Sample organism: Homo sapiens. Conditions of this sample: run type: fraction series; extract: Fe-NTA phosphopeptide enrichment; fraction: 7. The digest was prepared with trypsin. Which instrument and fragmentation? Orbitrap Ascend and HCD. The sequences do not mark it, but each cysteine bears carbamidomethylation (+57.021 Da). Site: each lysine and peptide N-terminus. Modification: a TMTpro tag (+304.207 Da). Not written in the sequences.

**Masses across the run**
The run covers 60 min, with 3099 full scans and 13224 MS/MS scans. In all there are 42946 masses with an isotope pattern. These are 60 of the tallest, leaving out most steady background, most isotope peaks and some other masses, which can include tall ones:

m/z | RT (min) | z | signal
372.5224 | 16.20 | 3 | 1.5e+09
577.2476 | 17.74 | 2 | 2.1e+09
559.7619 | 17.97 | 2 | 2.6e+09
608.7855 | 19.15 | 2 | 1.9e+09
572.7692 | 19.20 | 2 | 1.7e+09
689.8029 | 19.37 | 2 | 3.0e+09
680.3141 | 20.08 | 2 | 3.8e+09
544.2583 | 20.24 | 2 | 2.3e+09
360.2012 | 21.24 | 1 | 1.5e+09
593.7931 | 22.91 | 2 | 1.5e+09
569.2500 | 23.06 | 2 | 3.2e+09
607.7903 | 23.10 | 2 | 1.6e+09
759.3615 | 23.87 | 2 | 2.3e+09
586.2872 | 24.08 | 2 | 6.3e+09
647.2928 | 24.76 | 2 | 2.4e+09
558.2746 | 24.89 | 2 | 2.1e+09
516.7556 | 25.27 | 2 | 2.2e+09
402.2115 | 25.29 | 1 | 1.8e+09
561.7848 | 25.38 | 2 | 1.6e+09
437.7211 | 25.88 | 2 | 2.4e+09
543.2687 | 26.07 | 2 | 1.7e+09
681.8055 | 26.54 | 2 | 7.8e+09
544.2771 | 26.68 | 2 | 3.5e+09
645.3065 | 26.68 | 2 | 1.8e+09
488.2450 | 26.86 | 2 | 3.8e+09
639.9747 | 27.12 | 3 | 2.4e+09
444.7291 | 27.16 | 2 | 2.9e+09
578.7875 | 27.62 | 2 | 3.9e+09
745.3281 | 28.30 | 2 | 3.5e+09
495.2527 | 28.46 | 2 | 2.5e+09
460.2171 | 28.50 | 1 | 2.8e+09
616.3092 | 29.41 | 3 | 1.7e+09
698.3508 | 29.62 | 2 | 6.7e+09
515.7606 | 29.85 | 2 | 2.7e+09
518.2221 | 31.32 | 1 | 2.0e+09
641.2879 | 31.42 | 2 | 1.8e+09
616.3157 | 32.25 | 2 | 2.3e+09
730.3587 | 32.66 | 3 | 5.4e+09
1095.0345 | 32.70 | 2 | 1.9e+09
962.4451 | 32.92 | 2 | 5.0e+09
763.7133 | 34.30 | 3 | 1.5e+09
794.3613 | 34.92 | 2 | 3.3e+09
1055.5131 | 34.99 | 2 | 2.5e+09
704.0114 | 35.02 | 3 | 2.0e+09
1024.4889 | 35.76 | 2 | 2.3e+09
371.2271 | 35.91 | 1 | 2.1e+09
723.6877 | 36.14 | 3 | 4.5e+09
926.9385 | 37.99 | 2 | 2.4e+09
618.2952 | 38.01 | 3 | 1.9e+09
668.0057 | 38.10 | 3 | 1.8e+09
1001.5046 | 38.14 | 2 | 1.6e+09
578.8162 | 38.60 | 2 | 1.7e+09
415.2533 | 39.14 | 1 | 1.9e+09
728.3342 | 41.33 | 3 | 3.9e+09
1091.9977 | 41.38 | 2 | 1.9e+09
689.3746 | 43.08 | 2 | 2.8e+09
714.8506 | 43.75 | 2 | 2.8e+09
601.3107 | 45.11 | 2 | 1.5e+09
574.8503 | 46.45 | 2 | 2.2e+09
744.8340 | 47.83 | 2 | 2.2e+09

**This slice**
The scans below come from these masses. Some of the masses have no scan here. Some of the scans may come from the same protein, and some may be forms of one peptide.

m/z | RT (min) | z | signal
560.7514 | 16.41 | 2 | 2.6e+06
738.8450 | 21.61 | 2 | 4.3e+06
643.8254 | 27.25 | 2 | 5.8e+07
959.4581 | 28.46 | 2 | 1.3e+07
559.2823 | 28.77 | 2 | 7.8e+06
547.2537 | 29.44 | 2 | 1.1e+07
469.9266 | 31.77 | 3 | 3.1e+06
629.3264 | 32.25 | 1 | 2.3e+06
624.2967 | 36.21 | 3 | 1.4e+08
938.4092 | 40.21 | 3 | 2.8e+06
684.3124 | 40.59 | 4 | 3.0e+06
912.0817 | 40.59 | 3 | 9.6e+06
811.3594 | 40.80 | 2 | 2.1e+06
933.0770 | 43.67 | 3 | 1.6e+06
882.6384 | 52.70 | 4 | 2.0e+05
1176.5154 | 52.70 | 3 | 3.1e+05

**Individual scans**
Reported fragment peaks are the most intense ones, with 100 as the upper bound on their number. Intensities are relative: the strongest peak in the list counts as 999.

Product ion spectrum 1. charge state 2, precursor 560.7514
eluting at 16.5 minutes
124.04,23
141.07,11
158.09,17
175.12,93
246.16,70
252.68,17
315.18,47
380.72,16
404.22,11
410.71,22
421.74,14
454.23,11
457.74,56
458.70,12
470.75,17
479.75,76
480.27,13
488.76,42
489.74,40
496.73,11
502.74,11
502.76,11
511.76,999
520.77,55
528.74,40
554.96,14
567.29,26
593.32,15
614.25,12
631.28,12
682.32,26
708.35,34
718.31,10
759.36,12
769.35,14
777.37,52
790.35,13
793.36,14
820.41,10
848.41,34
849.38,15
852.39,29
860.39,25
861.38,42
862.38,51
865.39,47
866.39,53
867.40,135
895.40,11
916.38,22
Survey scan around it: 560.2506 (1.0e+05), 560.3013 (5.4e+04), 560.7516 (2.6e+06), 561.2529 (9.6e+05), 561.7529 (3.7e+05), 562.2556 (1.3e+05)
Top hit: SNSDS[Phospho]AR [more likely than not]
From: Adhesion G-protein coupled receptor G1 (ADGRG1, Q9Y653), if the peptide is right
Matched peaks: y1-NH3 at 158.09, y1 at 175.12, y2 at 246.16, y3-H3PO4 at 315.18, parent-H3PO4++ at 511.76, b3 at 593.32, y6-H3PO4 at 631.28, b4 at 708.35, b5-H3PO4 at 777.37, b6-H3PO4 at 848.41

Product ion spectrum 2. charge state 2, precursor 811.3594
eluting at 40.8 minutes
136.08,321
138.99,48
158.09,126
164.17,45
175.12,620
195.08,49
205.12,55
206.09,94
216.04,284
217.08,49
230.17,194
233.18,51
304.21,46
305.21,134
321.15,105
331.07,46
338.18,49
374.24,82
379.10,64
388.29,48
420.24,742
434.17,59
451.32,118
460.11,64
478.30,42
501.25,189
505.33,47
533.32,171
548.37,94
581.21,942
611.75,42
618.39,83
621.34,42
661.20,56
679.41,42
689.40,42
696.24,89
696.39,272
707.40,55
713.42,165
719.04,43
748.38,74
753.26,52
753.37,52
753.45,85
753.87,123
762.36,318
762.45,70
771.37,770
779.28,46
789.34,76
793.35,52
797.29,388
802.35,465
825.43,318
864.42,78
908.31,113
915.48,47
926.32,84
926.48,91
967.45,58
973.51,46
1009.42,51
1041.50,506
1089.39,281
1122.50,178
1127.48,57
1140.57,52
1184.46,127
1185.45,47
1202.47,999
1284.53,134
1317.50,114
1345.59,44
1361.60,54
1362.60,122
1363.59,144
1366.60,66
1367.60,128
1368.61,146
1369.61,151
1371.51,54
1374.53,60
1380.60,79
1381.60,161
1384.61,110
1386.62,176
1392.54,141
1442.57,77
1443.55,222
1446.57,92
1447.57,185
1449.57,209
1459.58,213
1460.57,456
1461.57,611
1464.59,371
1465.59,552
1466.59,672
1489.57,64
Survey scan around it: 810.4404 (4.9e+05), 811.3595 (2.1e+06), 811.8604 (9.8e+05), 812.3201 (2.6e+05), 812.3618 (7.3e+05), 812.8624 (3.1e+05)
Top hit: DIYETDY[Phospho]YR [almost certain]
From: Insulin-like growth factor 1 receptor (IGF1R, P08069) (or a close relative)
Matched peaks: Imm-Y at 136.08, y1-NH3 at 158.09, y1 at 175.12, Imm-Y(ph) at 216.04, int(TD) at 217.08, intact tag at 305.21, y2-NH3 at 321.15, y2 at 338.18, b1 at 420.24, int(TDY[Phospho]) at 460.11, a2 at 505.33, b2 at 533.32, y3 at 581.21, y4 at 696.24, b3 at 696.39, parent-H3PO4++ at 762.36, y5-H2O at 779.28, y5 at 797.29, parent-H2O++ at 802.35, b4 at 825.43, y6-H2O at 908.31, y6 at 926.32, b5 at 926.48, b6 at 1041.50, y7 at 1089.39, y8-H2O at 1184.46, y8-NH3 at 1185.45, y8 at 1202.47, b7 at 1284.53

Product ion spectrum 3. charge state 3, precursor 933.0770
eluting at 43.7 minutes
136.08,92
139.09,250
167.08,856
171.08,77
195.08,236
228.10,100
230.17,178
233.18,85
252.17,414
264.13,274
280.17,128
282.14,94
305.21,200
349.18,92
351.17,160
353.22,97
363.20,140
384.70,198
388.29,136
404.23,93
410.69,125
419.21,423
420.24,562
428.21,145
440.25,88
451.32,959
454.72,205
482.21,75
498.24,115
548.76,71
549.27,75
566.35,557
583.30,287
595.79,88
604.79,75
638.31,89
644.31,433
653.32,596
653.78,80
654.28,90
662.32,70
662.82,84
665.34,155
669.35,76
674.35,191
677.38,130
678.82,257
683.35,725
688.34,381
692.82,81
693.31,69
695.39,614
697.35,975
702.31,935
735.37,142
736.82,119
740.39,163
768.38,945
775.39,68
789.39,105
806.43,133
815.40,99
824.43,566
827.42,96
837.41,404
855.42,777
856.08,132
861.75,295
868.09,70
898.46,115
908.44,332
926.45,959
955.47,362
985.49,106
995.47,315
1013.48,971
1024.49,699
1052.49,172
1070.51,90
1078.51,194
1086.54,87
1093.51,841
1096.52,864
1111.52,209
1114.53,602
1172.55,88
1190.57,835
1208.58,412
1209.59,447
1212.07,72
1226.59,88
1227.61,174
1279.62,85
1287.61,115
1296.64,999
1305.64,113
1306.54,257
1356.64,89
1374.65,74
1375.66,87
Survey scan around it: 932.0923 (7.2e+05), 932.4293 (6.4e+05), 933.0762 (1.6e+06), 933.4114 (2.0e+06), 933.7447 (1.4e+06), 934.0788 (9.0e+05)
Top hit: DYNASASTIS[Phospho]PPSS[Phospho]MEEDK [highly likely]; alternatively DYNASASTIS[Phospho]PPS[Phospho]SMEEDK [less likely]
The fragments leave the site open.
From: Microtubule-associated protein 1B (MAP1B, P46821)
Matched peaks (first sequence): Imm-Y at 136.08, int(PPS-H2O) at 264.13, int(PPS) at 282.14, intact tag at 305.21, b1 at 420.24, y1 at 451.32, y2 at 566.35, b2 at 583.30, y8-H3PO4++ at 604.79, y9-H3PO4++ at 653.32, y8++ at 653.78, y8++ isotope at 654.28, a3 at 669.35, y3-H2O at 677.38, y9-H2O++ at 693.31, y3 at 695.39, b3 at 697.35, y9++ at 702.31, y10-H3PO4++ at 736.82, a4 at 740.39, b4 at 768.38, y4-H2O at 806.43, y4 at 824.43, a5 at 827.42, b5-H2O at 837.41, b5 at 855.42, a6 at 898.46, b6-H2O at 908.44, b6 at 926.45, y5 at 955.47, a7 at 985.49, b7-H2O at 995.47, b7 at 1013.48, y6-H3PO4 at 1024.49, a8 at 1086.54, b8-H2O at 1096.52, y7-H3PO4 at 1111.52, b8 at 1114.53, y8-H3PO4 at 1208.58, y8-H3PO4 isotope at 1209.59, b9 at 1227.61, b10-H3PO4 at 1296.64, y9-H3PO4 at 1305.64, y8 at 1306.54

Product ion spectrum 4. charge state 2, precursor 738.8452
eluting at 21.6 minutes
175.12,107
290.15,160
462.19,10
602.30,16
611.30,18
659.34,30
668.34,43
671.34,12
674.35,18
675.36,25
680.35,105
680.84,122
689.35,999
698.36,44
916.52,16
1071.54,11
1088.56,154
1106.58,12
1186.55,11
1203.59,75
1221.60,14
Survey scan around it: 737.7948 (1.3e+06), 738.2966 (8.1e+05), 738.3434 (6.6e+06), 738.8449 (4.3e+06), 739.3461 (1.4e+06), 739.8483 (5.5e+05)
Top hit: RESVAS[Phospho]GDDR with an M+1 precursor [about even]; alternatively RES[Phospho]VASGDDR with an M+1 precursor [about even]
The fragments leave the site open.
From: Microtubule-associated protein 1B (MAP1B, P46821)
Matched peaks (first sequence): y1 at 175.12, y2 at 290.15, y4 at 462.19, b9-H3PO4++ at 602.30, parent-H3PO4++ at 689.35, b6-H3PO4 at 916.52, b8-H3PO4 at 1088.56, b8 at 1186.55, b9-H3PO4 at 1203.59

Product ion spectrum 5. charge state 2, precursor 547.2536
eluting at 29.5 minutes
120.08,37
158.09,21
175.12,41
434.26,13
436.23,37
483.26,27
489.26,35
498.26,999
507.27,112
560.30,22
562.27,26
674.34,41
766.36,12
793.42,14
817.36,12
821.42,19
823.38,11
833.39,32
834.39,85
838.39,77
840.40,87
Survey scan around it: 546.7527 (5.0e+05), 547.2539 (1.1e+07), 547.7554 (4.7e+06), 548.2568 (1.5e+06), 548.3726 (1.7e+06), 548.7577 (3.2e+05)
Top hit: EGS[Phospho]GGFR [almost certain]
From: Translin-associated protein X (TSNAX, Q99598)
Matched peaks: Imm-F at 120.08, y1-NH3 at 158.09, y1 at 175.12, b1 at 434.26, y4 at 436.23, parent-H3PO4++ at 498.26, b3-H3PO4 at 560.30, y6-H3PO4 at 562.27, b5-H3PO4 at 674.34, b6-H3PO4 at 821.42

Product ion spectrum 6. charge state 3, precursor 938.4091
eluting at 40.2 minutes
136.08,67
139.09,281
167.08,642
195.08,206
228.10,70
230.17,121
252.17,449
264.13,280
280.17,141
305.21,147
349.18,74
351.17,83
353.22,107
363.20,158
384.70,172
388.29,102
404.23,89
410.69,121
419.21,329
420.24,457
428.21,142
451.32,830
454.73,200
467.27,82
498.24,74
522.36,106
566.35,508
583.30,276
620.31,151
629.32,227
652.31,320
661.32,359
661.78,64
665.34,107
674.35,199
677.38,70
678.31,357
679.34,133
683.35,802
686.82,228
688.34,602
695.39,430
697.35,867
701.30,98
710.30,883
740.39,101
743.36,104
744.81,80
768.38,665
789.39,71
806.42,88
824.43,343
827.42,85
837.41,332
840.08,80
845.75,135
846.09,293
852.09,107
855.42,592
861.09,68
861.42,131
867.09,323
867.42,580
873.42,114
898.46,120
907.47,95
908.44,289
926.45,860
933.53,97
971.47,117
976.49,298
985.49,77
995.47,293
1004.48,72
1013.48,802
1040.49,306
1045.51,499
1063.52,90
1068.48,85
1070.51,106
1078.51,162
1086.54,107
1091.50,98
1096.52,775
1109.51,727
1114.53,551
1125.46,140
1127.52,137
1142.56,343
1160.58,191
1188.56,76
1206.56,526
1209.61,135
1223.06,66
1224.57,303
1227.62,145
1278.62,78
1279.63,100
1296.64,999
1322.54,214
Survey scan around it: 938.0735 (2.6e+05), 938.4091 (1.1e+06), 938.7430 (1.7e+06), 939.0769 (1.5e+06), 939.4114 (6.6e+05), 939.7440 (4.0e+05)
Relative to scan 3, this peptide measures about 16.00 Da heavier. Shared peaks include that scan's b6, b7, b8, b9, y1, y2, y3 and y4. Moved by the same mass, divided by the ion's charge: scan 3's y5 to 971.47, y8 to 1322.54, y8++ to 661.78, y9++ to 710.30.
Top hit: DYNASASTIS[Phospho]PPSS[Phospho]M[Oxidation]EEDK [highly likely]; alternatively DYNASASTIS[Phospho]PPS[Phospho]SM[Oxidation]EEDK [less likely]
The fragments leave the site open.
From: Microtubule-associated protein 1B (MAP1B, P46821)
Matched peaks (first sequence): Imm-Y at 136.08, intact tag at 305.21, b1 at 420.24, y1 at 451.32, y2 at 566.35, b2 at 583.30, y9-H3PO4++ at 661.32, y8++ at 661.78, y3-H2O at 677.38, y9-CH4SO++ at 678.31, b3-H2O at 679.34, y3 at 695.39, b3 at 697.35, y9-H2O++ at 701.30, y9++ at 710.30, a4 at 740.39, y10-H3PO4++ at 744.81, b4 at 768.38, y4-H2O at 806.42, y4 at 824.43, a5 at 827.42, b5-H2O at 837.41, b5 at 855.42, a6 at 898.46, y5-CH4SO at 907.47, b6-H2O at 908.44, b6 at 926.45, y5 at 971.47, a7 at 985.49, b7-H2O at 995.47, b7 at 1013.48, y6-H3PO4 at 1040.49, a8 at 1086.54, b8-H2O at 1096.52, b8 at 1114.53, y7-H3PO4 at 1127.52, b9-H2O at 1209.61, y8-H3PO4 at 1224.57, b9 at 1227.62, b10-H3PO4 at 1296.64, y8 at 1322.54

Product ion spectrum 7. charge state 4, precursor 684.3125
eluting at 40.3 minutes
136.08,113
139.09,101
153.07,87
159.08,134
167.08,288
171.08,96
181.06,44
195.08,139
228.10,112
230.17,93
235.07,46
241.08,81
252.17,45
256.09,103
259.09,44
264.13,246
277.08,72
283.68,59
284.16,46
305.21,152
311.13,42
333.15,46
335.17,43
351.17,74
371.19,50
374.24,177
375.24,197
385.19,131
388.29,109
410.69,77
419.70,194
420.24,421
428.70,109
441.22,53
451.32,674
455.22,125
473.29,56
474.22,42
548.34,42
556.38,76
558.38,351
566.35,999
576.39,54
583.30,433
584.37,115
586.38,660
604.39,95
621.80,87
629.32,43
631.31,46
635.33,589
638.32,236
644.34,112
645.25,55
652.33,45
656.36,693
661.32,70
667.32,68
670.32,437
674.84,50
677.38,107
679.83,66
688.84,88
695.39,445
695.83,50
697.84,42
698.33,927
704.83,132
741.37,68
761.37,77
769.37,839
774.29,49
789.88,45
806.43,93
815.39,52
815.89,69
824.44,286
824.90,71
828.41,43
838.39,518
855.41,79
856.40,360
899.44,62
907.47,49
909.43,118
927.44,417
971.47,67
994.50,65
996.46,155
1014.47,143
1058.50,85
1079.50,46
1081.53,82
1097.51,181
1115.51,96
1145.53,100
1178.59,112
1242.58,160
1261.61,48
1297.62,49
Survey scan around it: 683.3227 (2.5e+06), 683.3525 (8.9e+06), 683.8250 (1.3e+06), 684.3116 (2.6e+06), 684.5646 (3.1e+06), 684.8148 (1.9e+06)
Against scan 6, the neutral mass is about 78.98 Da lighter. Recurring here: scan 6's b1, b2, y1, y2, y3, y4 and y5.
Top hit: DYN[Deamidated]ASAS[Phospho]TISPPSSM[Oxidation]EEDK [highly likely]
From: Microtubule-associated protein 1B (MAP1B, P46821)
Matched peaks: Imm-Y at 136.08, int(AS) at 159.08, int(SM[Oxidation]) at 235.07, int(EE-H2O) at 241.08, int(EE) at 259.09, int(M[Oxidation]E) at 277.08, y2++ at 283.68, intact tag at 305.21, b1 at 420.24, y1 at 451.32, y2-H2O at 548.34, y2 at 566.35, b2 at 583.30, y8++ at 621.80, y9-CH4SO++ at 638.32, int(PPSSM[Oxidation]E) at 645.25, y9-H2O++ at 661.32, y9++ at 670.32, y3-H2O at 677.38, y3 at 695.39, b3 at 698.33, y10-H2O++ at 704.83, a4 at 741.37, y11-H2O++ at 761.37, b4 at 769.37, y4-H2O at 806.43, y4 at 824.44, a5 at 828.41, b5-H2O at 838.39, y13-H3PO4++ at 855.41, b5 at 856.40, a6 at 899.44, y5-CH4SO at 907.47, b6-H2O at 909.43, b6 at 927.44, y5 at 971.47, y6-CH4SO at 994.50, b7-H3PO4 at 996.46, y6 at 1058.50, y7-CH4SO at 1081.53, b8-H3PO4 at 1097.51, y7 at 1145.53, y8-CH4SO at 1178.59, y8 at 1242.58, b10-H3PO4 at 1297.62

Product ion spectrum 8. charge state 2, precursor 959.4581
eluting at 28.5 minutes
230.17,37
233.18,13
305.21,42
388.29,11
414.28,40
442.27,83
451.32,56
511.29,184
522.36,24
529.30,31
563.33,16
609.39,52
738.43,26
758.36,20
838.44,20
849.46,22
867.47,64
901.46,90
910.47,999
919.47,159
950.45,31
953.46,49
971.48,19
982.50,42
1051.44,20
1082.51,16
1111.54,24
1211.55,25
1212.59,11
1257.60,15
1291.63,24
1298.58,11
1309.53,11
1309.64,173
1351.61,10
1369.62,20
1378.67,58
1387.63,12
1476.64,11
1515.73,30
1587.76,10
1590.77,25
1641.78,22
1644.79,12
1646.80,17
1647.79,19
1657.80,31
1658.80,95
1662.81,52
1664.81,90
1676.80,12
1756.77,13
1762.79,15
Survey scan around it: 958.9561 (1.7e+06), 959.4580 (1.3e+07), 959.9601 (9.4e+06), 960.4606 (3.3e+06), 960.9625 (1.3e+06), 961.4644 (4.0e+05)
Top hit: HS[Phospho]PTEDEESAK [almost certain]
From: Microtubule-associated protein 1B (MAP1B, P46821)
Matched peaks: intact tag at 305.21, a1 at 414.28, b1 at 442.27, y1 at 451.32, b2-H3PO4 at 511.29, y2 at 522.36, y3 at 609.39, y4 at 738.43, b5-H3PO4 at 838.44, y5-H2O at 849.46, y5 at 867.47, parent-H3PO4++ at 910.47, parent-H2O++ at 950.45, b6-H3PO4 at 953.46, y6 at 982.50, b6 at 1051.44, b7-H3PO4 at 1082.51, y7 at 1111.54, b8-H3PO4 at 1211.55, y8 at 1212.59, y9-H2O at 1291.63, b9-H3PO4 at 1298.58, b8 at 1309.53, y9 at 1309.64, b10-H3PO4 at 1369.62, y10-H3PO4 at 1378.67, y10 at 1476.64

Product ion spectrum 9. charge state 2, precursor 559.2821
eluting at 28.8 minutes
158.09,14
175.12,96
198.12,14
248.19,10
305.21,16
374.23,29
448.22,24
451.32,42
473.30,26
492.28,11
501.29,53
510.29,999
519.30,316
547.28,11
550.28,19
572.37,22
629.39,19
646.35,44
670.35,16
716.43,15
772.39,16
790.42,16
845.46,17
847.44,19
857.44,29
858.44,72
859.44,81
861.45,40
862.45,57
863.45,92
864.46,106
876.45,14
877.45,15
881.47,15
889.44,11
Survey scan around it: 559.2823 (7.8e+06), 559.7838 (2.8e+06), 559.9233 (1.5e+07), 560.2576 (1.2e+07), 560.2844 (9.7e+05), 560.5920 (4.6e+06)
Top hit: S[Phospho]VVGSER [almost certain]
From: Disks large homolog 5 (DLG5, Q8TDM6) (or a close relative)
Matched peaks: y1-NH3 at 158.09, y1 at 175.12, intact tag at 305.21, y4 at 448.22, b2-H3PO4 at 473.30, parent-H3PO4++ at 510.29, y5 at 547.28, parent-H2O++ at 550.28, b3-H3PO4 at 572.37, b4-H3PO4 at 629.39, y6 at 646.35, b3 at 670.35, b5-H3PO4 at 716.43, b6-H3PO4 at 845.46

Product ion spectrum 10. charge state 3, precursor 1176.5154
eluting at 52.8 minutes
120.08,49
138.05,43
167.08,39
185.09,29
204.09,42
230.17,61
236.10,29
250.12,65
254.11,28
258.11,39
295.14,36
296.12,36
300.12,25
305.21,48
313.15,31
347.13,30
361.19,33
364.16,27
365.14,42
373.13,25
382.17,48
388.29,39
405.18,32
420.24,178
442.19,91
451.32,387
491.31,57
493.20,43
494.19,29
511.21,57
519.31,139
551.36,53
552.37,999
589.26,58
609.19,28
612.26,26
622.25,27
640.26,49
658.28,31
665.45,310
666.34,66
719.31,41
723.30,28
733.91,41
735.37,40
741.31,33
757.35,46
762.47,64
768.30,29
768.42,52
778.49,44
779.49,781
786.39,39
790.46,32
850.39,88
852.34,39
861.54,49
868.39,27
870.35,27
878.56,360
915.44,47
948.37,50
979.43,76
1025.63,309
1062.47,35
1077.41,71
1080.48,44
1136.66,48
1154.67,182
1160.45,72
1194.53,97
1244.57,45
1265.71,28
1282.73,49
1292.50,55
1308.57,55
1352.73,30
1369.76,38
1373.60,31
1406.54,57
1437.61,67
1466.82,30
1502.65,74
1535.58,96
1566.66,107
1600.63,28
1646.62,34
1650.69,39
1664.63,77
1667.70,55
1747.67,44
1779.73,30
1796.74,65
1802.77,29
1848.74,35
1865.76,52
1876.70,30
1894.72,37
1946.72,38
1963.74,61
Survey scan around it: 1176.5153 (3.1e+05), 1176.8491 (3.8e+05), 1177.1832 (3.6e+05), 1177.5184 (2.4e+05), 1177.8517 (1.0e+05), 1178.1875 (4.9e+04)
Top hit: DVM[Oxidation]S[Phospho]DETNNEETES[Phospho]PSQEFVNITK [almost certain]
From: Microtubule-associated protein 1B (MAP1B, P46821)
Matched peaks: Imm-F at 120.08, int(PS-H2O) at 167.08, int(PS) at 185.09, int(QE) at 258.11, int(PSQ-H2O) at 295.14, intact tag at 305.21, int(PSQ) at 313.15, int(FVN) at 361.19, int(NEE) at 373.13, int(QEF) at 405.18, b1 at 420.24, int(PSQE) at 442.19, y1 at 451.32, a2 at 491.31, b2 at 519.31, y2 at 552.37, int(PSQEF) at 589.26, y3 at 665.45, b3 at 666.34, y10++ at 733.91, b4-H3PO4 at 735.37, y4-NH3 at 762.47, y11-H3PO4++ at 768.42, y4 at 779.49, b5-H3PO4 at 850.39, y5-NH3 at 861.54, y5 at 878.56, b5 at 948.37, b6-H3PO4 at 979.43, y6 at 1025.63, b6 at 1077.41, b7-H3PO4 at 1080.48, y7-H2O at 1136.66, y7 at 1154.67, b7-H2O at 1160.45, b8-H3PO4 at 1194.53, y8-NH3 at 1265.71, y8 at 1282.73, b8 at 1292.50, b9-H3PO4 at 1308.57, y9-NH3 at 1352.73, y9 at 1369.76, b9 at 1406.54, b10-H3PO4 at 1437.61, y10 at 1466.82, b10 at 1535.58, b11-H3PO4 at 1566.66, b11-CH4SO at 1600.63, b11-H2O at 1646.62, b11 at 1664.63, b12-H3PO4 at 1667.70, b12-H2O at 1747.67, b13-H3PO4 at 1796.74, b13-H2O at 1876.70, b13 at 1894.72, b14-H3PO4 at 1963.74

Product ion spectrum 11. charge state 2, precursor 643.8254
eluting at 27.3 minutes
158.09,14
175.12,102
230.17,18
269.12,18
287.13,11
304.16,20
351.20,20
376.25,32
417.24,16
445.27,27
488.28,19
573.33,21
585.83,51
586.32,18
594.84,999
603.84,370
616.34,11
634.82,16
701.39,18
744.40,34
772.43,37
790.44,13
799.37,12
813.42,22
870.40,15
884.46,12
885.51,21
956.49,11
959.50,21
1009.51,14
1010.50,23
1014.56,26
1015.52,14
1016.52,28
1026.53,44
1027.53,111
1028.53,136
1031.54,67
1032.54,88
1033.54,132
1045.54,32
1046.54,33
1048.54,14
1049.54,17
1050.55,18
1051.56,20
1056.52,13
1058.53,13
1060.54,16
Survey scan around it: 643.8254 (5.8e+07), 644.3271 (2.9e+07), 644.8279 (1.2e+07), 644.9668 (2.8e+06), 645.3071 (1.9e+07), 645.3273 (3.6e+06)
Top hit: AS[Phospho]QQAIER [almost certain]
From: Disks large homolog 5 (DLG5, Q8TDM6)
Matched peaks: y1-NH3 at 158.09, y1 at 175.12, y2-NH3 at 287.13, y2 at 304.16, b1 at 376.25, y3 at 417.24, b2-H3PO4 at 445.27, y4 at 488.28, b3-H3PO4 at 573.33, parent-H3PO4++ at 594.84, y5 at 616.34, parent-H2O++ at 634.82, b4-H3PO4 at 701.39, y6 at 744.40, b5-H3PO4 at 772.43, b4 at 799.37, y7-H3PO4 at 813.42, b5 at 870.40, b6-H3PO4 at 885.51, b7-H3PO4 at 1014.56

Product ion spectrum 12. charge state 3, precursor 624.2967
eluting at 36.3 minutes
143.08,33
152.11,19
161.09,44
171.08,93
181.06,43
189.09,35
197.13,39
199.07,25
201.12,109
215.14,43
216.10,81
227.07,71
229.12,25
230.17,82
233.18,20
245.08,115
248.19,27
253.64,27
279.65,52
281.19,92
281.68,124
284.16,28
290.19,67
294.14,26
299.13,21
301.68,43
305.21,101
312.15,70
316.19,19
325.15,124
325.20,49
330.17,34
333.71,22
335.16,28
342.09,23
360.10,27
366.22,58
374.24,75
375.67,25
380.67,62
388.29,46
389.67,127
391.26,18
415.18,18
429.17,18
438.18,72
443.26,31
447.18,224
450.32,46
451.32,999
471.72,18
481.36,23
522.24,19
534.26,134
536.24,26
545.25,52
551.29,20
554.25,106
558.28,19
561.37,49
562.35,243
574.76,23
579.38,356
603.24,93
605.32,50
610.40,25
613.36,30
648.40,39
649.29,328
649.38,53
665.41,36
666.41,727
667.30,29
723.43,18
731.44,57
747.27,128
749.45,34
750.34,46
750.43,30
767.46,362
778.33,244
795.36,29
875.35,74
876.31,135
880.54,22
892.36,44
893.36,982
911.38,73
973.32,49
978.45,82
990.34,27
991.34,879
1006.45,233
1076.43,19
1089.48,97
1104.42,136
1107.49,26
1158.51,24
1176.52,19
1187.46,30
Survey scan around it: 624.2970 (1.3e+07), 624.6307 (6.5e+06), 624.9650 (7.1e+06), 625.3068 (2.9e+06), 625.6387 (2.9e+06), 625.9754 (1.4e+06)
Top hit: S[Phospho]CDEDLTSQK [almost certain]
From: Disks large homolog 5 (DLG5, Q8TDM6)
Matched peaks: int(TS-CO) at 161.09, int(TS-H2O) at 171.08, int(TS) at 189.09, int(LT-H2O) at 197.13, int(DL-CO) at 201.12, int(LT) at 215.14, int(SQ) at 216.10, int(DE-H2O) at 227.07, int(DL) at 229.12, int(DE) at 245.08, y2-NH3++ at 281.68, y2++ at 290.19, intact tag at 305.21, int(DLT-H2O) at 312.15, y3-NH3++ at 325.20, int(DLT) at 330.17, y3++ at 333.71, int(DED-H2O) at 342.09, int(DED) at 360.10, y1 at 451.32, b2-H3PO4 at 534.26, y2-H2O at 561.37, y2-NH3 at 562.35, y2 at 579.38, y3-H2O at 648.40, b3-H3PO4 at 649.29, y3-NH3 at 649.38, y3 at 666.41, b3 at 747.27, y4-H2O at 749.45, y4-NH3 at 750.43, y4 at 767.46, b4-H3PO4 at 778.33, b4 at 876.31, y5 at 880.54, b5-H3PO4 at 893.36, b5-H2O at 973.32, b5 at 991.34, b6-H3PO4 at 1006.45, a6 at 1076.43, b6 at 1104.42, b7-H3PO4 at 1107.49, b7-H2O at 1187.46

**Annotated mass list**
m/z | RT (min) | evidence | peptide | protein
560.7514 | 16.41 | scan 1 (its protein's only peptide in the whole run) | SNSDS[Phospho]AR (uncertain) | ADGRG1, if the peptide is right (rests on one peptide)
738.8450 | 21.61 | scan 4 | RESVAS[Phospho]GDDR with an M+1 precursor (site uncertain) | MAP1B
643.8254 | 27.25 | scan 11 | AS[Phospho]QQAIER | DLG5
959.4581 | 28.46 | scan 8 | HS[Phospho]PTEDEESAK | MAP1B
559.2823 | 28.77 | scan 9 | S[Phospho]VVGSER | DLG5 (or a close relative)
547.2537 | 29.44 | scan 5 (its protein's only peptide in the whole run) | EGS[Phospho]GGFR | TSNAX (rests on one peptide)
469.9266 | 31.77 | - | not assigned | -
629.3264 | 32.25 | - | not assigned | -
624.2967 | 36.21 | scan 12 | S[Phospho]CDEDLTSQK | DLG5
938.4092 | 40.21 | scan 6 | DYNASASTIS[Phospho]PPSS[Phospho]M[Oxidation]EEDK (site uncertain) | MAP1B
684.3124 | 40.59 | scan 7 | DYN[Deamidated]ASAS[Phospho]TISPPSSM[Oxidation]EEDK | MAP1B
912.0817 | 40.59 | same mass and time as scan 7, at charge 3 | DYN[Deamidated]ASAS[Phospho]TISPPSSM[Oxidation]EEDK | MAP1B
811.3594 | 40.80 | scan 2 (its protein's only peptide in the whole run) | DIYETDY[Phospho]YR | IGF1R (or a close relative) (rests on one peptide)
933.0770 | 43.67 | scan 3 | DYNASASTIS[Phospho]PPSS[Phospho]MEEDK (site uncertain) | MAP1B
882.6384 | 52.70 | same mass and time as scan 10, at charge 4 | DVM[Oxidation]S[Phospho]DETNNEETES[Phospho]PSQEFVNITK | MAP1B
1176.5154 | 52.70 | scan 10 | DVM[Oxidation]S[Phospho]DETNNEETES[Phospho]PSQEFVNITK | MAP1B

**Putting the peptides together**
- Scans 3, 4, 6, 7, 8 and 10: 4 peptides of Microtubule-associated protein 1B (MAP1B, P46821). These scans cover residues 969-979, 990-999, 1141-1164 and 1199-1217 of its 2468 residues.
- Scans 9, 11 and 12: 3 peptides of Disks large homolog 5 (DLG5, Q8TDM6). These scans cover residues 1093-1102, 1285-1291 and 1774-1781 of its 1919 residues. 1 of the peptides could also come from a close relative.